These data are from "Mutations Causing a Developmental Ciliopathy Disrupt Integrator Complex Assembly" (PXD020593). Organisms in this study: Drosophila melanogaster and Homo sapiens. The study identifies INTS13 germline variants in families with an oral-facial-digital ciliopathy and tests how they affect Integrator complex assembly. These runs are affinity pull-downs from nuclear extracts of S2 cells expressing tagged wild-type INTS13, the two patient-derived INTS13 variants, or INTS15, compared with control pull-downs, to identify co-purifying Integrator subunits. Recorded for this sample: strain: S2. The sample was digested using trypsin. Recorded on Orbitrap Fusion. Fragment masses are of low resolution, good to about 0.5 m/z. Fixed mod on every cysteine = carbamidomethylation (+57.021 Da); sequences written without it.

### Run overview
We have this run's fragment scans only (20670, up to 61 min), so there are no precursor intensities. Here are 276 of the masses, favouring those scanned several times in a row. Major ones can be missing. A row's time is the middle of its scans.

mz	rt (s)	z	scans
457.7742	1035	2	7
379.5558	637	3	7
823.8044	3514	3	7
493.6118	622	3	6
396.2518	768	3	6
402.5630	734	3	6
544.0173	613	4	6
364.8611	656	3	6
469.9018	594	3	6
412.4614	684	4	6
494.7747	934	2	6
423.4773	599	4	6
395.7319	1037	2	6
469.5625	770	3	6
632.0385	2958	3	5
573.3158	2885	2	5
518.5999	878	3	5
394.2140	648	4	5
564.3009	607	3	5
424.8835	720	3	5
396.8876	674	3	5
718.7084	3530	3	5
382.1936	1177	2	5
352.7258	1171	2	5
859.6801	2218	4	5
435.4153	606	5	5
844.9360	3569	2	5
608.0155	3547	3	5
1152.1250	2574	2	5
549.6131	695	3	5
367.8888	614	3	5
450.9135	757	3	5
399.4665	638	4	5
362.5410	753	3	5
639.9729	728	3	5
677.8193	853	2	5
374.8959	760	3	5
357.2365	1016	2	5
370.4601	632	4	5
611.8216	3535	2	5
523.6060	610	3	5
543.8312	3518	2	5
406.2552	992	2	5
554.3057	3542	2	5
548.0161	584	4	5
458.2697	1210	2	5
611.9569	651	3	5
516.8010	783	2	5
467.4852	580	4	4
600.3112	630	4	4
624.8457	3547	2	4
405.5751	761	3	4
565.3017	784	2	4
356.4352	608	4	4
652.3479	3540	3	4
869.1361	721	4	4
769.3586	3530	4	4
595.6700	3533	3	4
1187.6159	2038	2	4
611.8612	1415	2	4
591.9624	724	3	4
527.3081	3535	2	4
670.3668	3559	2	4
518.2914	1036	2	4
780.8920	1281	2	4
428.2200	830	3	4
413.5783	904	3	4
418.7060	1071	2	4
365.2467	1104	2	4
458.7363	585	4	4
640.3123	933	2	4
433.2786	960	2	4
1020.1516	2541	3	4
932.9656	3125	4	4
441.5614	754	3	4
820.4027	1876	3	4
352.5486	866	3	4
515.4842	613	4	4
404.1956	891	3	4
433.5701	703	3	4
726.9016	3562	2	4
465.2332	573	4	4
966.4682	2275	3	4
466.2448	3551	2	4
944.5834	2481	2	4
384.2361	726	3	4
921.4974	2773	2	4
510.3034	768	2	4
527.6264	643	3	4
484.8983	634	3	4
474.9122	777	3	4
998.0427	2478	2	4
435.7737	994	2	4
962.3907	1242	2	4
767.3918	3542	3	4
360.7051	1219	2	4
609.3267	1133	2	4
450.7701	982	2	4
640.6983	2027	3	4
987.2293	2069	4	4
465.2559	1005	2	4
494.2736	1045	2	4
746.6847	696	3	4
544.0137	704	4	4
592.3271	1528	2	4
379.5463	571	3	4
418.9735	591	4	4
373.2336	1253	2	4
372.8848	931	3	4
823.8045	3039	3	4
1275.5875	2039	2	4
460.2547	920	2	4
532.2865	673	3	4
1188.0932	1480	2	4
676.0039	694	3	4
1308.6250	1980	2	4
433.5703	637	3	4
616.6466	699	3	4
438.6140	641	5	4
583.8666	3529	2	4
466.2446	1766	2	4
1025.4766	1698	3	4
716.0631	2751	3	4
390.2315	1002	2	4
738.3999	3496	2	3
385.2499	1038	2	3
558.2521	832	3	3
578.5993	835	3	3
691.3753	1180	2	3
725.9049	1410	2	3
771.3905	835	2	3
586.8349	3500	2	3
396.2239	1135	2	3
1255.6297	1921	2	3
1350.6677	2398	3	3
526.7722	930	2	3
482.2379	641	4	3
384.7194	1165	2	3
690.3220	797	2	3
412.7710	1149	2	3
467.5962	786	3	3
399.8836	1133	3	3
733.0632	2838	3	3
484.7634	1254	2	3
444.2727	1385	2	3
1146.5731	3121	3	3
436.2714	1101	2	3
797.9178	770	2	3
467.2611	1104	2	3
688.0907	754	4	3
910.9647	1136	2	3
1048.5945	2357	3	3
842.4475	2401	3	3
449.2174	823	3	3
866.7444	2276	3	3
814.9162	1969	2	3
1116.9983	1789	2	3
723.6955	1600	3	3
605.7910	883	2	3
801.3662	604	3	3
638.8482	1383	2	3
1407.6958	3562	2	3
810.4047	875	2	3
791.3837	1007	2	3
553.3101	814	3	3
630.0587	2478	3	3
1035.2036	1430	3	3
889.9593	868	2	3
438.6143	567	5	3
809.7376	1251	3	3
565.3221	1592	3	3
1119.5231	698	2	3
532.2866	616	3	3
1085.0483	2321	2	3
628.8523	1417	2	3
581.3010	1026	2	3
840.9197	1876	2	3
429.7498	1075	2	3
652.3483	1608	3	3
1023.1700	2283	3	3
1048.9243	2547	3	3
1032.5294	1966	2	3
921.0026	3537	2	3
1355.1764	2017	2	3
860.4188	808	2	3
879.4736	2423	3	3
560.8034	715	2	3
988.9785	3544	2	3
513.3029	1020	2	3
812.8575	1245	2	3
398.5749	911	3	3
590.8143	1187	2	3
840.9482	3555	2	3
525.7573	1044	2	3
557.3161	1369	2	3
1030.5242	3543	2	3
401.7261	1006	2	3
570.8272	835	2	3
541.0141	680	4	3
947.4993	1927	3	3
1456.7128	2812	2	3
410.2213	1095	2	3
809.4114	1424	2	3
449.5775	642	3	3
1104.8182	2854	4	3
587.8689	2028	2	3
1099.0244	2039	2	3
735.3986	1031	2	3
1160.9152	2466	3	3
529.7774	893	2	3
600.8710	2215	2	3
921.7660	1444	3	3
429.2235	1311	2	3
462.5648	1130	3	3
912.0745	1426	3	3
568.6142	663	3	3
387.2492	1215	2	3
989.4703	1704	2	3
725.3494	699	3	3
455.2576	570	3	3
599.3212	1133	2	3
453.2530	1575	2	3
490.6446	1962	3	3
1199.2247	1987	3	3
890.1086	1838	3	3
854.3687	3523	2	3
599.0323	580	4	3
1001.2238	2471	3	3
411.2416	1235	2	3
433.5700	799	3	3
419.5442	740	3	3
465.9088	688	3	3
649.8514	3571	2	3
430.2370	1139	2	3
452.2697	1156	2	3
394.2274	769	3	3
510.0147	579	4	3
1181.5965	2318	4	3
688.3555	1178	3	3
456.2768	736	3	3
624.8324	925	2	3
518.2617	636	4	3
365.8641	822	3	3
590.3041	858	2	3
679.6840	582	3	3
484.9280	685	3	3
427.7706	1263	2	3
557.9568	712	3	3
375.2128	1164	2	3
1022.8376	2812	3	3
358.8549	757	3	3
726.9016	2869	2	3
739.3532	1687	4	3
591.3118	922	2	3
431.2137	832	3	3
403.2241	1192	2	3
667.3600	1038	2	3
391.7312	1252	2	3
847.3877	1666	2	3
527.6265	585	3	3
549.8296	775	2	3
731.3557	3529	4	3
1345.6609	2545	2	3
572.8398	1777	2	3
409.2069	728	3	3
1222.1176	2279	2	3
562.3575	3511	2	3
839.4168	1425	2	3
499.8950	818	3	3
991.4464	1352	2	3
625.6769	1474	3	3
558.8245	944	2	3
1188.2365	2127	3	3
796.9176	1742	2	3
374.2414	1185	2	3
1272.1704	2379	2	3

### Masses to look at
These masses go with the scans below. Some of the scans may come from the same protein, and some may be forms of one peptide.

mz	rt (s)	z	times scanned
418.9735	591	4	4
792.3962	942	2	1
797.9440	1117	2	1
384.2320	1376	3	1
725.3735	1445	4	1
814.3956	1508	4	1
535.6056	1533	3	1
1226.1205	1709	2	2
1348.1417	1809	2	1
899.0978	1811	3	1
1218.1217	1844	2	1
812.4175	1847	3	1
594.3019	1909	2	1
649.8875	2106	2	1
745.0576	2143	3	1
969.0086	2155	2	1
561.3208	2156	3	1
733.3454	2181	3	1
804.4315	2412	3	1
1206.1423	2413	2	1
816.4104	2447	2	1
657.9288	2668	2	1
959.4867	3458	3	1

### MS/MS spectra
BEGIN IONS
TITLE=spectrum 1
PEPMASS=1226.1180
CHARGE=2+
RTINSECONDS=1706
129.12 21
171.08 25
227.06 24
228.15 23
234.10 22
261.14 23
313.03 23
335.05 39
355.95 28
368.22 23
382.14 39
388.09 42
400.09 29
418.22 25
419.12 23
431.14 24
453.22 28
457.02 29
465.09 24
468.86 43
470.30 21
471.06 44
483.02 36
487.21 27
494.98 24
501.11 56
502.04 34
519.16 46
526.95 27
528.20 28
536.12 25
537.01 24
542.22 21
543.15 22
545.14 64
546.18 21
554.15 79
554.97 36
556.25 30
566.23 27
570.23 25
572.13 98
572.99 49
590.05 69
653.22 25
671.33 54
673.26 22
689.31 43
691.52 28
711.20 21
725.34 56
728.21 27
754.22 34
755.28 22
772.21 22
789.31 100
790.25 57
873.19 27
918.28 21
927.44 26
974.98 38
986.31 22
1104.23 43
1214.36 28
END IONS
Peak identities:
ion	m/z
y7	789.31
b7-18	572.13
b7	590.05
y5	545.14
b6-18	501.11
b8-18	671.33
b7-18 isotope	572.99
b6	519.16
b8	689.31
y10	1104.23
y3	335.05
y5-17	528.20
y2	234.10
b9-18 or y7-17	772.21
y8	918.28
y1-18	129.12
y5 isotope	546.18
Proposed peptides:
#1 TTSSAAAVTPTVFIADEPM[Oxidation]PLTSK [highly likely]
Protein: Integrator complex subunit 12 (IntS12, Q9VBB3)

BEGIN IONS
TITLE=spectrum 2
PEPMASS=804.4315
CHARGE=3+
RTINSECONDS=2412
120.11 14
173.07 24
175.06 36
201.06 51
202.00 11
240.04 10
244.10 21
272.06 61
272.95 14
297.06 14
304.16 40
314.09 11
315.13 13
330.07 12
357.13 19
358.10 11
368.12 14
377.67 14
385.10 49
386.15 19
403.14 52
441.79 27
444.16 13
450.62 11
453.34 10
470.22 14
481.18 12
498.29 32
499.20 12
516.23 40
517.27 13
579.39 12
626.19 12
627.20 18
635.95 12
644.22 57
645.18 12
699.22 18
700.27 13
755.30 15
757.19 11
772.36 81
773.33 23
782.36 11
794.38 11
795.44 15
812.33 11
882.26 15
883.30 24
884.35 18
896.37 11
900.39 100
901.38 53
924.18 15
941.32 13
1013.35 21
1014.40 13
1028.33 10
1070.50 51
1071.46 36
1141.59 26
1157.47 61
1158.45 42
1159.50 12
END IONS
Peak identities:
ion	m/z
y7	900.39
y6	772.36
b3	272.06
y10	1157.47
y5	644.22
y7 isotope	901.38
y3	403.14
y9	1070.50
b2	201.06
b4	385.10
y10 isotope	1158.45
y4	516.23
y2	304.16
y9 isotope	1071.46
y1	175.06
b5	498.29
b11	1141.59
a2	173.07
y6 isotope	773.33
a3	244.10
y8	1013.35
a4	357.13
b7	699.22
y6-17	755.30
a5	470.22
b9	941.32
y4 isotope	517.27
y8 isotope	1014.40
y11(2+)	635.95
y5 isotope	645.18
y10(2+)	579.39
y7(2+)	450.62
b8	812.33
b8-18	794.38
Proposed peptides:
#1 AEALINSIEAEISGIQQQLVER [almost certain]
Protein: AaRS-interacting multifunctional protein 1 (AIMP1, A1Z7K8)

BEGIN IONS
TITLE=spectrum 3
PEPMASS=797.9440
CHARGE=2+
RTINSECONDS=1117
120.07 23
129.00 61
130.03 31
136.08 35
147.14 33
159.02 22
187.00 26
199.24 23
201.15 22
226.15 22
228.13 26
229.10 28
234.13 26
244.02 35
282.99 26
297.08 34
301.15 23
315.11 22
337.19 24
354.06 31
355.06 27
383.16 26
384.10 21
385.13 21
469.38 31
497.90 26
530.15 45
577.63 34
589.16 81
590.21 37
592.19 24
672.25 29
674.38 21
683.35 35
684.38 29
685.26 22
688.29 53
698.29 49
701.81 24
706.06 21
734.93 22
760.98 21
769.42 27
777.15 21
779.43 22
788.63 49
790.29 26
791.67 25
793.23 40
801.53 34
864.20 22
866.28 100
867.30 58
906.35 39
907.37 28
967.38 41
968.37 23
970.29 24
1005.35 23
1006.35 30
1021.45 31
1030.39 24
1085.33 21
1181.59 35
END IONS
Peak identities:
ion	m/z
y9	866.28
y1-18	129.00
y9 isotope	867.30
parent-18(2+)	788.63
y7	698.29
y5	530.15
y10	967.38
y12	1181.59
b3-18	297.08
y1	147.14
y8	769.42
b2	228.13
y2	234.13
y10 isotope	968.37
b3	315.11
y8(2+)	385.13
Proposed peptides:
#1 INSVTLTPAPAPAQSK [almost certain]
Protein: RE12101p (WASp, Q9VAT0)

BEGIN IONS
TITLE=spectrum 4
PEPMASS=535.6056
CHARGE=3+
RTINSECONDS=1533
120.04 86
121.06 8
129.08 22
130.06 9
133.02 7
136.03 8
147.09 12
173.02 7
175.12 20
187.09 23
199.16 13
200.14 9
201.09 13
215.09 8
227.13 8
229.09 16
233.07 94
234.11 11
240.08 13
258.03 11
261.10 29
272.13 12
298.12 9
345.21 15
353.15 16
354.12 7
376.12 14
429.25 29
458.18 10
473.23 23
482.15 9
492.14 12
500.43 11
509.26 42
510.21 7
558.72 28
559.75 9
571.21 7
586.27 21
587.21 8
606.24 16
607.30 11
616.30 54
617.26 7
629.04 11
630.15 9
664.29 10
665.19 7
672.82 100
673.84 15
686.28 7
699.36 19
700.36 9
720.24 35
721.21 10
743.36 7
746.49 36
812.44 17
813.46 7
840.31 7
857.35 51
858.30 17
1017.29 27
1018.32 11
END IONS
Peak identities:
ion	m/z
y11(2+)	672.82
a2	233.07
imm. F	120.04
y10(2+)	616.30
y7	857.35
y8(2+)	509.26
y12(2+)	746.49
y6	720.24
b2	261.10
y7(2+)	429.25
y9(2+)	558.72
y8	1017.29
y1	175.12
y7 isotope	858.30
y5	606.24
y3	345.21
y4	492.14
b8(2+)	500.43
y8 isotope	1018.32
y6 isotope	721.21
y7-17	840.31
y3(2+)	173.02
b5-17	571.21
Proposed peptides:
#1 LFLDVCHNNFGIR [almost certain]
Protein: Protein vav (Vav, Q9NHV9)

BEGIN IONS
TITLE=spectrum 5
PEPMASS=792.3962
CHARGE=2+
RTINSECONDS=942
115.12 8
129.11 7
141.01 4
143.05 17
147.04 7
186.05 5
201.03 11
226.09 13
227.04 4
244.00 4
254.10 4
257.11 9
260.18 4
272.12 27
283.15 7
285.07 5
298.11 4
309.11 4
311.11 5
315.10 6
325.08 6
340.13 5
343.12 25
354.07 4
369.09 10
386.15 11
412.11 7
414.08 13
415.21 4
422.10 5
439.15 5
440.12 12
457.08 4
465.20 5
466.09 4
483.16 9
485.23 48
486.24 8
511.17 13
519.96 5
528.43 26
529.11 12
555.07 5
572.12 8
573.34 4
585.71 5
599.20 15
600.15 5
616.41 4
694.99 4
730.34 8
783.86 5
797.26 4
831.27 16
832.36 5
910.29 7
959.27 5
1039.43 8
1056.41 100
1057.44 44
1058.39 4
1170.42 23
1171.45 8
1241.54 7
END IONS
Peak identities:
ion	m/z
y9	1056.41
y4	485.23
y9 isotope	1057.44
b3	272.12
b4	343.12
y10	1170.42
b2	143.05
y7	831.27
y5	599.20
b6-17	511.17
b5	414.08
y9(2+)	529.11
a5	386.15
y9-17	1039.43
a2	115.12
y4 isotope	486.24
y6	730.34
y10 isotope	1171.45
y1	147.04
y1-18	129.11
y11	1241.54
b4-18	325.08
a4	315.10
y5 isotope	600.15
y10(2+)	585.71
y7 isotope	832.36
y2	260.18
b3-18	254.10
a3	244.00
b5 isotope	415.21
Proposed peptides:
#1 AAEAANPQTMNPQLK [almost certain]
Protein: Protein associated with topo II related - 1, isoform A (Patr-1, Q9VEN9)

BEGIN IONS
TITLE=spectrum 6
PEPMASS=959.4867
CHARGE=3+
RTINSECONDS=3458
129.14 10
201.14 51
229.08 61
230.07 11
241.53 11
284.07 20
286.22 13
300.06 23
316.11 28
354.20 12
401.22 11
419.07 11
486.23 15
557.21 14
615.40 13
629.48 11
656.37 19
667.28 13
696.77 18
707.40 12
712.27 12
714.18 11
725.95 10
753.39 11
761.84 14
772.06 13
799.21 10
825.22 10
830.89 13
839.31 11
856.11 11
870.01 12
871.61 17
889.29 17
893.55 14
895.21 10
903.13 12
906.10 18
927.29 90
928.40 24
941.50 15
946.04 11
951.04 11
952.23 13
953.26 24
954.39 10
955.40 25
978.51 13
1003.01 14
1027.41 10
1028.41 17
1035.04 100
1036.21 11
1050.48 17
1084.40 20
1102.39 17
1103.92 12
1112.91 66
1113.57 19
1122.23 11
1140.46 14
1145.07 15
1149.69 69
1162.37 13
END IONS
Peak identities: nothing assigned
Proposed peptides: no reliable match

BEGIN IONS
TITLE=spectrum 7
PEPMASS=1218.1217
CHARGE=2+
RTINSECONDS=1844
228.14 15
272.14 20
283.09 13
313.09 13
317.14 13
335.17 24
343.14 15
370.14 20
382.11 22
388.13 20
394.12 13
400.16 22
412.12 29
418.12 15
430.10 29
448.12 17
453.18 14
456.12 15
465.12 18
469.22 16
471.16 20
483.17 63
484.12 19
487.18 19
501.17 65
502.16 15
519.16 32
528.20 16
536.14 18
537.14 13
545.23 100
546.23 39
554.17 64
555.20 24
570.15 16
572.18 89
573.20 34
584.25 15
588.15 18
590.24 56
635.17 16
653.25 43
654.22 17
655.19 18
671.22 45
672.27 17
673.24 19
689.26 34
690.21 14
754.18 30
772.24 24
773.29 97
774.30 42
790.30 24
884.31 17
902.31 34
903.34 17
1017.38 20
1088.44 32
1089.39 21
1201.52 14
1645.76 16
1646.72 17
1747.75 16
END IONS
Relative to scan 1, this peptide measures about 15.99 Da lighter. Recurring here: scan 1's b6, b7, b8, y3 and y5. Moved by the same mass: that scan's y7 to 773.29, y8 to 902.31, y10 to 1088.44.
Peak identities:
ion	m/z
y5	545.23
y7	773.29
b7-18	572.18
b6-18	501.17
b7	590.24
b8-18	671.22
y7 isotope	774.30
y5 isotope	546.23
y8	902.31
b8	689.26
b7-18 isotope	573.20
y10	1088.44
b6	519.16
b5-18	430.10
b9	790.30
y3	335.17
b9-18	772.24
y10 isotope	1089.39
b3-18	272.14
y9	1017.38
b8-18 isotope	672.27
y8-18	884.31
y8 isotope	903.34
y15 isotope	1646.72
b5 or y4	448.12
y5-17	528.20
y15	1645.76
b6-18 isotope	502.16
y11	1201.52
b8 isotope	690.21
y3-18	317.14
Proposed peptides:
#1 TTSSAAAVTPTVFIADEPMPLTSK [almost certain]
Protein: Integrator complex subunit 12 (IntS12, Q9VBB3)

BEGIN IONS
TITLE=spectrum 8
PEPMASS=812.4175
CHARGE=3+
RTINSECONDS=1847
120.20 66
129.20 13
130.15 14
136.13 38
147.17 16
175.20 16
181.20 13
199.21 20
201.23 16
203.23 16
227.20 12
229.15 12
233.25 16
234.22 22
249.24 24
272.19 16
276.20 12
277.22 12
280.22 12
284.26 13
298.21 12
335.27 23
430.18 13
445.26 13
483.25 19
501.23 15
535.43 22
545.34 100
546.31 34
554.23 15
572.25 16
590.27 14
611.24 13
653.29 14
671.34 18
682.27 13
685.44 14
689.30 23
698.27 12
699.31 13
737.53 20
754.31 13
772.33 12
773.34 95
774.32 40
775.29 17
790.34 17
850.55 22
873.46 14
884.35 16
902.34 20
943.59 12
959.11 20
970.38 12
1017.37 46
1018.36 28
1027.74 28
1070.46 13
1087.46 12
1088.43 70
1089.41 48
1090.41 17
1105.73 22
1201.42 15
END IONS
Same neutral mass as scan 7, in a different charge state and at about the same time. Recurring here: that scan's b9, y3, y5, y7, y8, y9, y10 and y11.
Peak identities:
ion	m/z
y5	545.34
y7	773.34
y10	1088.43
imm. F	120.20
y10 isotope	1089.41
y9	1017.37
y7 isotope	774.32
y5 isotope	546.31
y9 isotope	1018.36
b8	689.30
y3	335.27
b12-18(2+)	535.43
y2	234.22
y18(2+)	959.11
y8	902.34
b8-18	671.34
b9	790.34
b7-18	572.25
b2	203.23
a2	175.20
y8-18	884.35
y1	147.17
b6-18	501.23
y11	1201.42
b7	590.27
y10-18	1070.46
b5-18 or y4-18	430.18
b9-18	772.33
b12	1087.46
b11-18	970.38
Proposed peptides:
#1 TTSSAAAVTPTVFIADEPMPLTSK [almost certain]
Protein: Integrator complex subunit 12 (IntS12, Q9VBB3)

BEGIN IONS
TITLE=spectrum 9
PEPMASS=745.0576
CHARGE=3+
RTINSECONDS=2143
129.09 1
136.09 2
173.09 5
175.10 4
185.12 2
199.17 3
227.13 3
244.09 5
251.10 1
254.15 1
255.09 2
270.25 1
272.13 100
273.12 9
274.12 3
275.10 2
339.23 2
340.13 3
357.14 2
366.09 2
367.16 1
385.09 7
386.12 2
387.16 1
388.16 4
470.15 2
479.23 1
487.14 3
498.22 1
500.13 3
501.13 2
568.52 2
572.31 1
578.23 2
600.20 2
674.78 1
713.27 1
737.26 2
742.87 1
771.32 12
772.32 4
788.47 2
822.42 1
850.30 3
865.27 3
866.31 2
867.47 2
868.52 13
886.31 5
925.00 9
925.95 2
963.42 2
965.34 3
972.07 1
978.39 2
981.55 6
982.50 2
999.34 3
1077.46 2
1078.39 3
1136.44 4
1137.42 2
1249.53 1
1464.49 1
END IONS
Peak identities:
ion	m/z
y2	272.13
y15(2+)	868.52
y7	771.32
y16(2+)	925.00
b4	385.09
b2	173.09
y8	886.31
a3	244.09
y10	1136.44
y1	175.10
y4	500.13
y9	999.34
y14(2+)	788.47
a5	470.15
y10 isotope	1137.42
b4 isotope	386.12
Proposed peptides:
#1 DGVLLCNLVIHLDPSSLDPR [almost certain]
Protein: Protein vav (Vav, Q9NHV9)

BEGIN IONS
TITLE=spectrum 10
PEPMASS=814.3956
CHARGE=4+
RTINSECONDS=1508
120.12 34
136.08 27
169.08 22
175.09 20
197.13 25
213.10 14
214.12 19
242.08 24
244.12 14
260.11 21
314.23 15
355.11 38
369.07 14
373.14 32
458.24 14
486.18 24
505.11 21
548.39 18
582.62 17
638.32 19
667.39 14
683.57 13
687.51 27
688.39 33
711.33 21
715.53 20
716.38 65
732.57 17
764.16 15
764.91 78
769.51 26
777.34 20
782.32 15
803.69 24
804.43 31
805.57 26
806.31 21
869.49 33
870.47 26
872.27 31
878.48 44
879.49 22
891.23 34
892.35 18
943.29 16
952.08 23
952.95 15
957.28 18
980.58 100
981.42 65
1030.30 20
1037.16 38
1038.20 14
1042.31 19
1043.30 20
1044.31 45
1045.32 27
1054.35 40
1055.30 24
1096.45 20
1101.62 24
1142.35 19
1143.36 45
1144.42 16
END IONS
Peak identities:
ion	m/z
b18(2+)	980.58
b16(2+)	878.48
y8	1054.35
b19(2+)	1037.16
imm. F	120.12
y7	891.23
b16-18(2+)	869.49
imm. Y	136.08
b14(2+)	769.51
b17(2+)	952.08
b2	169.08
b5(2+)	260.11
y6	777.34
y1	175.09
b12(2+)	638.32
y7 isotope	892.35
y4	548.39
Proposed peptides:
#1 APRPPPPPAQHEVYSMFGIQYNNDEMIR [almost certain]
Protein: Mediator of RNA polymerase II transcription subunit 7 (MED7, Q9GYV9)

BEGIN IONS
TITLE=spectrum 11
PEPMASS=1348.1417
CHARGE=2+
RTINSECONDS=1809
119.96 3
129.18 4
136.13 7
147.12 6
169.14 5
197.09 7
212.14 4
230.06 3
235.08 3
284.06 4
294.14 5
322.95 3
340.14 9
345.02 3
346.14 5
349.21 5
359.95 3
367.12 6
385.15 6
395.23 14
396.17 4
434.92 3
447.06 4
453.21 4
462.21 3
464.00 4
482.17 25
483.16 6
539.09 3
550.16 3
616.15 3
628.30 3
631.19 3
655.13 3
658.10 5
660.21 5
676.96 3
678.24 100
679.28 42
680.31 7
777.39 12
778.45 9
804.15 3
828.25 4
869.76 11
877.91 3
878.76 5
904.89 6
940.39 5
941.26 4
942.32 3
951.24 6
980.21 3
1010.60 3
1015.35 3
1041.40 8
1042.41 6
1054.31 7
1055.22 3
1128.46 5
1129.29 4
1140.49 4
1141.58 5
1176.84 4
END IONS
Peak identities:
ion	m/z
y6	678.24
y6 isotope	679.28
y4	482.17
y3	395.23
y7	777.39
y9	1041.40
imm. Y	136.13
y9 isotope	1042.41
y4 isotope	483.16
y1	147.12
y6-18	660.21
y8	940.39
b6-18	658.10
y2	294.14
b10	1128.46
y10	1140.49
b10 isotope	1129.29
b2-18	212.14
y3 isotope	396.17
y8 isotope	941.26
imm. F	119.96
b3	345.02
b2	230.06
b9	1015.35
Proposed peptides:
#1 NDDEDSPNKLYTYVTYVPVSTFK [almost certain]
Protein: Large ribosomal subunit protein eL31 (RpL31, Q9V597)

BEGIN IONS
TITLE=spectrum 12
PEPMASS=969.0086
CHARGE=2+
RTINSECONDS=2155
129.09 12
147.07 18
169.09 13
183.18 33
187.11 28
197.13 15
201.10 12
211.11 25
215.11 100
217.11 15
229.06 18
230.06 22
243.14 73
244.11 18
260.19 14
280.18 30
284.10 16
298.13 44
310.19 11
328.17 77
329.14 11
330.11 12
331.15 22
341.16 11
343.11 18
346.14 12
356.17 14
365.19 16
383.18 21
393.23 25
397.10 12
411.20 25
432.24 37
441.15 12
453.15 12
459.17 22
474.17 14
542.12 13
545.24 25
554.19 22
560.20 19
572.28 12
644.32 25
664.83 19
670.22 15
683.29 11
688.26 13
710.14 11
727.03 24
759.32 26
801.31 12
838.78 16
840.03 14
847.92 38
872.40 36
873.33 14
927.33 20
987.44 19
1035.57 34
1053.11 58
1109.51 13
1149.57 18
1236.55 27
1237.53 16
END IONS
Peak identities:
ion	m/z
a2	215.11
a3	328.17
b2	243.14
y15(2+)	847.92
y4	432.24
y8	872.40
y9	1035.57
y11	1236.55
y7	759.32
y5	545.24
y6	644.32
b5-18	554.19
y3	331.15
y10	1149.57
y1	147.07
y11 isotope	1237.53
y2	260.19
b3	356.17
y8 isotope	873.33
b4-18	453.15
y1-18	129.09
b5	572.28
b6-18 or y12(2+)	683.29
Proposed peptides:
#1 ELIDTESNYLDVLTALK [almost certain]
Protein: Protein vav (Vav, Q9NHV9)

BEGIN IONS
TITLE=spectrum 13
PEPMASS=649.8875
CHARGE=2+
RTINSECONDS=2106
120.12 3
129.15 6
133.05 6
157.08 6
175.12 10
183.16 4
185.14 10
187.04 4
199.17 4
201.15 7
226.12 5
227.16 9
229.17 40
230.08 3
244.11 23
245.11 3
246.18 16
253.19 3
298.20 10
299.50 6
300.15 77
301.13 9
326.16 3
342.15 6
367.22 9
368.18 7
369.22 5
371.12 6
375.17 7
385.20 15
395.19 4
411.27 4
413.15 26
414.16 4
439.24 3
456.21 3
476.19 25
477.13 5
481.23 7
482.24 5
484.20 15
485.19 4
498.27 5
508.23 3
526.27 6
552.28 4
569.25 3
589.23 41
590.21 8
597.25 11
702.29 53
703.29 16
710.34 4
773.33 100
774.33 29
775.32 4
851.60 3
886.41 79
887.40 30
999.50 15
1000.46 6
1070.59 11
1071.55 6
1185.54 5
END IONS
Peak identities:
ion	m/z
y7	773.33
y8	886.41
b3	300.15
y6	702.29
y5	589.23
b2	229.17
y8 isotope	887.40
y7 isotope	774.33
b4	413.15
y4	476.19
y2	246.18
y6 isotope	703.29
y9	999.50
a4	385.20
y10	1070.59
b6	597.25
y1	175.12
y5 isotope	590.21
a2	201.15
y3	375.17
y9 isotope	1000.46
y10 isotope	1071.55
y1-18	157.08
b5	526.27
y11	1185.54
a5	498.27
y4 isotope	477.13
b4-18	395.19
b4 isotope	414.16
b7	710.34
a6	569.25
b5-18	508.23
Proposed peptides:
#1 LDALLALITEAR [almost certain]
Protein: Protein associated with topo II related - 1, isoform A (Patr-1, Q9VEN9)

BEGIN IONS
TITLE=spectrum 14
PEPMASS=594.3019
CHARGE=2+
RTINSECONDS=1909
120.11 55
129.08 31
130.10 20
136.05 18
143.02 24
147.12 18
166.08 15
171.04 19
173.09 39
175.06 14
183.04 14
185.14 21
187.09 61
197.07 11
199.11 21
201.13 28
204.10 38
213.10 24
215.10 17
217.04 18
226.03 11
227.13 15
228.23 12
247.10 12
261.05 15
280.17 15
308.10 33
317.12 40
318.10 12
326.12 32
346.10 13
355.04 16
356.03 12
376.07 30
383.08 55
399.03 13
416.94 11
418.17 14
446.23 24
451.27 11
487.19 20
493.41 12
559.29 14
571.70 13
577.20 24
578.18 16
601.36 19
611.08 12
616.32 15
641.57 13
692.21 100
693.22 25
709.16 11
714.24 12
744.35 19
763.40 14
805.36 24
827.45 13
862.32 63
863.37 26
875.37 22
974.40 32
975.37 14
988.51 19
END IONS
Peak identities:
ion	m/z
y6	692.21
y8	862.32
y2-17	187.09
b4	383.08
y3	317.12
y2	204.10
b3-18	308.10
b3	326.12
y1-18	129.08
y8 isotope	863.37
y6 isotope	693.22
y4	446.23
y7	805.36
y5	577.20
b2	213.10
y1	147.12
a4	355.04
a7	714.24
Proposed peptides:
#1 [Gln->pyro-Glu]-QTLGLDMELGK [almost certain]
Protein: T-complex protein 1 subunit beta (CCT2, Q9W392)

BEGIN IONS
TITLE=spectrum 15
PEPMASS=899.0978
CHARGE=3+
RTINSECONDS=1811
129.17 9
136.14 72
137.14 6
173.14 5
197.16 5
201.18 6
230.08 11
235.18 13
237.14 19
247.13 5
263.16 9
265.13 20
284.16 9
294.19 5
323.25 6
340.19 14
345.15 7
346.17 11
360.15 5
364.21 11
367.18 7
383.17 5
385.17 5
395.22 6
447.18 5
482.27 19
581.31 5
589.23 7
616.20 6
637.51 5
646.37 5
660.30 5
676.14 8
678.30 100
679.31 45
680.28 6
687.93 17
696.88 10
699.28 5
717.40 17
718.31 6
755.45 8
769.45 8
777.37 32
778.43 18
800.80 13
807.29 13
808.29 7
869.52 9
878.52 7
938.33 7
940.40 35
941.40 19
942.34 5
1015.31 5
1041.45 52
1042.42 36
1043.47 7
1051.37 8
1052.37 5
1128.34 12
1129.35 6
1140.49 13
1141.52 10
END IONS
Same neutral mass as scan 11, at another charge and at about the same time. The peaks in common include scan 11's y2, y3, y4, y6, y7, y8, y9 and y10.
Peak identities:
ion	m/z
y6	678.30
imm. Y	136.14
y9	1041.45
y6 isotope	679.31
y9 isotope	1042.42
y8	940.40
y7	777.37
y4	482.27
y8 isotope	941.40
b12-18(2+)	687.93
y10	1140.49
b10	1128.34
b2	230.08
y10 isotope	1141.52
b12(2+)	696.88
b15-18(2+)	869.52
b13-18(2+)	769.45
b6	676.14
b5	589.23
b3	345.15
b15(2+)	878.52
y3	395.22
b10 isotope	1129.35
y2	294.19
y5	581.31
b9	1015.31
y6-18	660.30
b11(2+)	646.37
Proposed peptides:
#1 NDDEDSPNKLYTYVTYVPVSTFK [almost certain]
Protein: Large ribosomal subunit protein eL31 (RpL31, Q9V597)

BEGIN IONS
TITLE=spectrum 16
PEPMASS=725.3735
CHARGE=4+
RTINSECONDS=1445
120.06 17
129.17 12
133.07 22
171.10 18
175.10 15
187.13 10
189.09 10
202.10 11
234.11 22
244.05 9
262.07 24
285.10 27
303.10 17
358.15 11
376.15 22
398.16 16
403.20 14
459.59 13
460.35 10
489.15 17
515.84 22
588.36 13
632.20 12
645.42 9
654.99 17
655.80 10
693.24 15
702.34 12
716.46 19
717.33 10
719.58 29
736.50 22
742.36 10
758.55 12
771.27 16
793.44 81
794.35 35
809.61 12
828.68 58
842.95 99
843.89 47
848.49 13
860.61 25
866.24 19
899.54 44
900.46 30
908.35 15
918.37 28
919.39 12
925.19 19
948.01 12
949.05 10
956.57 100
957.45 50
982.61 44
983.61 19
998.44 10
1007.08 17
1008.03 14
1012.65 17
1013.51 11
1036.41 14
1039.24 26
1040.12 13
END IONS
Peak identities:
ion	m/z
y22(3+)	828.68
y17(2+)	982.61
b4-18 or y2-18	285.10
y18(2+)	1039.24
y15(2+)	860.61
y16(2+)	925.19
y23(3+) or b25(3+)	866.24
imm. F	120.06
y2 or b4	303.10
b5-18	398.16
y1	175.10
b7	588.36
y13(2+)	758.55
b3	202.10
y19(3+)	742.36
y11(2+)	645.42
Proposed peptides:
#1 SGGTLGDSFLDEGFLLDKKPGVHQPQR [almost certain]
Protein: T-complex protein 1 subunit beta (CCT2, Q9W392)

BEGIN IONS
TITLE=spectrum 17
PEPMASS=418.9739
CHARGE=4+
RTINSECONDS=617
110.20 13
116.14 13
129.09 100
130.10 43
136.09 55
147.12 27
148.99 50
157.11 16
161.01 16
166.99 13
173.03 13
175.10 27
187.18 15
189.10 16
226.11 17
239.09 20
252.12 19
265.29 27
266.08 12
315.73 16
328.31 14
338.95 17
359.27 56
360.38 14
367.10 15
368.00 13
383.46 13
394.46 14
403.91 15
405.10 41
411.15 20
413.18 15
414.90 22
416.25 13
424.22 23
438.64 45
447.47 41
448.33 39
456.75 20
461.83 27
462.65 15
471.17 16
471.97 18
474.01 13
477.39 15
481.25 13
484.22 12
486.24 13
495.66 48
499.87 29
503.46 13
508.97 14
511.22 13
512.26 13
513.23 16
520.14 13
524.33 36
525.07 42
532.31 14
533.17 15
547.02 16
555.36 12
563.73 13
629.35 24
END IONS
Peak identities: nothing assigned
Proposed peptides: none found

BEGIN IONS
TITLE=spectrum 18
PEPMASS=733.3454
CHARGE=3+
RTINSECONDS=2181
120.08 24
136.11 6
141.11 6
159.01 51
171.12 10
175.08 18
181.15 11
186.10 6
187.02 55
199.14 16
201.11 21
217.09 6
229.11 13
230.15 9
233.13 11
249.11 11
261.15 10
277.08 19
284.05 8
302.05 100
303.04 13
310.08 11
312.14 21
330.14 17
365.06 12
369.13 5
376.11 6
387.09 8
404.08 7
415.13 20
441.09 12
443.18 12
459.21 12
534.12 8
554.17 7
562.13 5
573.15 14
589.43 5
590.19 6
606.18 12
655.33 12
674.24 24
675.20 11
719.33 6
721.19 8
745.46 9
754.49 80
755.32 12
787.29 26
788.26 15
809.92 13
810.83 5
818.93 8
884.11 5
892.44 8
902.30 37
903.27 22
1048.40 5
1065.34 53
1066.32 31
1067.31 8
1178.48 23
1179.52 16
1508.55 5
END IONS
Peak identities:
ion	m/z
b3	302.05
y12(2+)	754.49
b2	187.02
y8	1065.34
a2	159.01
y7	902.30
y8 isotope	1066.32
y6	787.29
y5	674.24
imm. F	120.08
y9	1178.48
y7 isotope	903.27
y2	312.14
b4	415.13
y1	175.08
y9 isotope	1179.52
y4	573.15
y13-18(2+)	809.92
y3	459.21
y10(2+)	655.33
y3-18	441.09
y5 isotope	675.20
y12-18(2+)	745.46
a4	387.09
y13(2+)	818.93
a5	534.12
b3-18	284.05
y14(2+)	892.44
imm. Y	136.11
y9(2+)	590.19
b5	562.13
y8-17	1048.40
Proposed peptides:
#1 DADLFEPTMLYDLTNFHR [almost certain]
Protein: Protein vav (Vav, Q9NHV9)

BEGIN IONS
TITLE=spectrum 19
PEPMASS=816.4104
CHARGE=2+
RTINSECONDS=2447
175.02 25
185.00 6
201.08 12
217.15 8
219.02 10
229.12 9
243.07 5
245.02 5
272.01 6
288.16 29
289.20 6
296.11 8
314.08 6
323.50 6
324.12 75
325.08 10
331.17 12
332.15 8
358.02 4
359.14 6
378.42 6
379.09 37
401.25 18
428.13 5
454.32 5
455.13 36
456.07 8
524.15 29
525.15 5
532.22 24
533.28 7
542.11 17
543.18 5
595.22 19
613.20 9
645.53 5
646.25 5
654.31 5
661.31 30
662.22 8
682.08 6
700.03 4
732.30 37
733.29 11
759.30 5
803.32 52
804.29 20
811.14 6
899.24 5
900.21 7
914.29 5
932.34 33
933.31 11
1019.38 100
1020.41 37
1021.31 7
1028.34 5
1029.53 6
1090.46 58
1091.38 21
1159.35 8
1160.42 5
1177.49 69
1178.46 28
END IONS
Peak identities:
ion	m/z
y9	1019.38
b3	324.12
y11	1177.49
y10	1090.46
y7	803.32
y9 isotope	1020.41
y6	732.30
b4	455.13
y8	932.34
y5	661.31
b5-18	524.15
y2	288.16
y11 isotope	1178.46
y1	175.02
y4	532.22
y10 isotope	1091.38
y7 isotope	804.29
b6-18	595.22
y3	401.25
b5	542.11
y8 isotope	933.31
y6 isotope	733.29
b6	613.20
y5 isotope	662.22
a3	296.11
b4 isotope	456.07
b9	900.21
y4 isotope	533.28
b5 isotope	543.18
y8-18	914.29
Proposed peptides:
#1 [Gln->pyro-Glu]-QVLMSASEAAEMILR [almost certain]
Protein: T-complex protein 1 subunit beta (CCT2, Q9W392)

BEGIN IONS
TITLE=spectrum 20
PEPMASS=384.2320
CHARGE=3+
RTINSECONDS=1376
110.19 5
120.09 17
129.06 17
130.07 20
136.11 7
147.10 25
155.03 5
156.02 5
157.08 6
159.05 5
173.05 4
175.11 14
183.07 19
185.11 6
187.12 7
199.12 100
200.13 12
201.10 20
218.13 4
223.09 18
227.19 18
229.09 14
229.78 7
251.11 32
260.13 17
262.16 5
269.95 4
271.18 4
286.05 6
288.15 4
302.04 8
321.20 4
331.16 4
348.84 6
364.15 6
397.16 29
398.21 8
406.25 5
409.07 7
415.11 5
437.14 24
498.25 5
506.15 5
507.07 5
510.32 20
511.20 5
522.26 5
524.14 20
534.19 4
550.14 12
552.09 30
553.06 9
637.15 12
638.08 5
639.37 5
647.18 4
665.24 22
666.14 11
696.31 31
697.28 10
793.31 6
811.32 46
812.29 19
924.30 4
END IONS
Peak identities:
ion	m/z
a2	199.12
y7	811.32
y6	696.31
y3	397.16
y1	147.10
b8-18(2+) or b4-18	437.14
y1-17	130.07
y4	510.32
y7 isotope	812.29
b2	227.19
y1-18	129.06
y2	260.13
y6 isotope	697.28
y3 isotope	398.21
y6(2+)	348.84
y4 isotope	511.20
y7(2+)	406.25
y5	639.37
b6(2+)	321.20
Proposed peptides:
#1 LLLDGELHIK [almost certain]
Protein: Protein vav (Vav, Q9NHV9)

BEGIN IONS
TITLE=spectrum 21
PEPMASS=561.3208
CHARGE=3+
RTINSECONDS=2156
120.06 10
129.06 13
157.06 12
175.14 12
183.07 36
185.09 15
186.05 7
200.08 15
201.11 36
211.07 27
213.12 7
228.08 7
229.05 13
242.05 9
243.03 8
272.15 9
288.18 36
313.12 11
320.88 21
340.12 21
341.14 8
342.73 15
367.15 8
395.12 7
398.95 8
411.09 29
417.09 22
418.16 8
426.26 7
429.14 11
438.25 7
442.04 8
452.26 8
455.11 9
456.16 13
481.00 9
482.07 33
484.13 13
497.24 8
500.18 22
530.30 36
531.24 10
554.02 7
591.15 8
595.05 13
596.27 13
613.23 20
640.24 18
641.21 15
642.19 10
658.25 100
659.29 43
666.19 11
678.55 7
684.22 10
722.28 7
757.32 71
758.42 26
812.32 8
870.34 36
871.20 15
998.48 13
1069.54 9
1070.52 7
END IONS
Peak identities:
ion	m/z
y5	658.25
y6	757.32
y5 isotope	659.29
y4	530.30
y2	288.18
y7	870.34
a2	201.11
b5-18	482.07
b4-18	411.09
b2-18	211.07
y6 isotope	758.42
b5	500.18
y3	417.09
b3-18	340.12
b6	613.23
y5-18	640.24
b7(2+)	342.73
y7 isotope	871.20
y8	998.48
b2	229.05
y1-18	157.06
y1	175.14
b4	429.14
b7	684.22
y4 isotope	531.24
y9	1069.54
b8	812.32
y3 isotope	418.16
y9 isotope	1070.52
Proposed peptides:
#1 EVEAALAQLVQLELR [almost certain]
Protein: AaRS-interacting multifunctional protein 1 (AIMP1, A1Z7K8)

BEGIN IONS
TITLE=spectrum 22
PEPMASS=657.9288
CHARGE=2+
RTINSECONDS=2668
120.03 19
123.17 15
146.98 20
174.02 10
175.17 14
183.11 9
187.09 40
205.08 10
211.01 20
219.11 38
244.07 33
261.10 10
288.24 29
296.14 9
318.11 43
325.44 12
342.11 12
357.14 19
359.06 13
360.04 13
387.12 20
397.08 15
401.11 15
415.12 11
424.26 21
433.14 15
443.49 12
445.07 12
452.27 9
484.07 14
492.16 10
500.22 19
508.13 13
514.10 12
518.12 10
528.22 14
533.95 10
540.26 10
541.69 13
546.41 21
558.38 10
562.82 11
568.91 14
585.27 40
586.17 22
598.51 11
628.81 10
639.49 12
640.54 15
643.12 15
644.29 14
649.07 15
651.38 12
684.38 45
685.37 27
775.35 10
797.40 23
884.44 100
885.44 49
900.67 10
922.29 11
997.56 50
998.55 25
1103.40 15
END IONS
Peak identities:
ion	m/z
y8	884.44
y9	997.56
y8 isotope	885.44
y6	684.38
b3	318.11
y5	585.27
b2-18	187.09
y2	288.24
y9 isotope	998.55
y7	797.40
b5-18	500.22
y3	401.11
parent-18(2+)	649.07
b5	518.12
b2	205.08
Proposed peptides:
#1 FGILSLVALILR [almost certain]
Protein: Protein associated with topo II related - 1, isoform A (Patr-1, Q9VEN9)

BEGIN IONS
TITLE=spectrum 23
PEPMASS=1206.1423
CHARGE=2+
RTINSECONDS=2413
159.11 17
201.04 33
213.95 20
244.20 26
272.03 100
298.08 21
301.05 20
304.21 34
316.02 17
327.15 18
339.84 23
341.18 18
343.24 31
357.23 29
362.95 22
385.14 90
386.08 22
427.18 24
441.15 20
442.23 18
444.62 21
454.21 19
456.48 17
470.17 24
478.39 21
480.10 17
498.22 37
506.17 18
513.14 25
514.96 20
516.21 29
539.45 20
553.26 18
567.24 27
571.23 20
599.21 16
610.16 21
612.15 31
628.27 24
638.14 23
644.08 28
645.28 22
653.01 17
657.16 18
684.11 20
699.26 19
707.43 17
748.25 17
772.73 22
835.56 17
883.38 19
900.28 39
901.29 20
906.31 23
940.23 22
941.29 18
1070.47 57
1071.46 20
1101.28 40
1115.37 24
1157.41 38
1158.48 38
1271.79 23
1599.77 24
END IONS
Same neutral mass as scan 2, in a different charge state and at about the same time. Recurring here: scan 2's b3, b4, b5, b7, y2, y4, y9 and y10.
Peak identities:
ion	m/z
b3	272.03
b4	385.14
y9	1070.47
y7 or y16(2+)	900.28
y10	1157.41
b5	498.22
y2	304.21
b2	201.04
b6	612.15
y4	516.21
y14	1599.77
a5	470.17
y9 isotope	1071.46
b7	699.26
y7-17	883.38
b5-18	480.10
Proposed peptides:
#1 AEALINSIEAEISGIQQQLVER [almost certain]
Protein: AaRS-interacting multifunctional protein 1 (AIMP1, A1Z7K8)

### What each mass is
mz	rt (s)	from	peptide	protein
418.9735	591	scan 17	no label	-
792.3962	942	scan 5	AAEAANPQTMNPQLK	Patr-1
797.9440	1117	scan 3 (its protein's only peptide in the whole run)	INSVTLTPAPAPAQSK	WASp (rests on one peptide)
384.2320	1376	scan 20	LLLDGELHIK	Vav
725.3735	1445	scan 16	SGGTLGDSFLDEGFLLDKKPGVHQPQR	CCT2
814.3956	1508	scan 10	APRPPPPPAQHEVYSMFGIQYNNDEMIR	MED7
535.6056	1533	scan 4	LFLDVCHNNFGIR	Vav
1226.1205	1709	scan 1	TTSSAAAVTPTVFIADEPM[Oxidation]PLTSK	IntS12
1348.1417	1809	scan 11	NDDEDSPNKLYTYVTYVPVSTFK	RpL31
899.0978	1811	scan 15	NDDEDSPNKLYTYVTYVPVSTFK	RpL31
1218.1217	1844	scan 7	TTSSAAAVTPTVFIADEPMPLTSK	IntS12
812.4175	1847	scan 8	TTSSAAAVTPTVFIADEPMPLTSK	IntS12
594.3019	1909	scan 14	[Gln->pyro-Glu]-QTLGLDMELGK	CCT2
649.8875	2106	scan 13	LDALLALITEAR	Patr-1
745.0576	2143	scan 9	DGVLLCNLVIHLDPSSLDPR	Vav
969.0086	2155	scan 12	ELIDTESNYLDVLTALK	Vav
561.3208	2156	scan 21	EVEAALAQLVQLELR	AIMP1
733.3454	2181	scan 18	DADLFEPTMLYDLTNFHR	Vav
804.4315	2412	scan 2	AEALINSIEAEISGIQQQLVER	AIMP1
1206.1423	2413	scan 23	AEALINSIEAEISGIQQQLVER	AIMP1
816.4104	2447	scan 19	[Gln->pyro-Glu]-QVLMSASEAAEMILR	CCT2
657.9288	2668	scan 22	FGILSLVALILR	Patr-1
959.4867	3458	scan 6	no label	-

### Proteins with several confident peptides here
- Scans 2, 21 and 23: 2 peptides of AaRS-interacting multifunctional protein 1 (AIMP1, A1Z7K8). These scans cover residues 43-64 and 79-93 of its 323 residues.
- Scans 4, 9, 12, 18 and 20: 5 peptides of Protein vav (Vav, Q9NHV9). These scans cover residues 56-75, 94-124, 223-239 and 433-442 of its 793 residues.
- Scans 5, 13 and 22: 3 peptides of Protein associated with topo II related - 1, isoform A (Patr-1, Q9VEN9). These scans cover residues 744-758, 877-888 and 953-964 of its 968 residues.
- Scans 14, 16 and 19: 3 peptides of T-complex protein 1 subunit beta (CCT2, Q9W392). These scans cover residues 205-231, 474-484 and 502-516 of its 535 residues.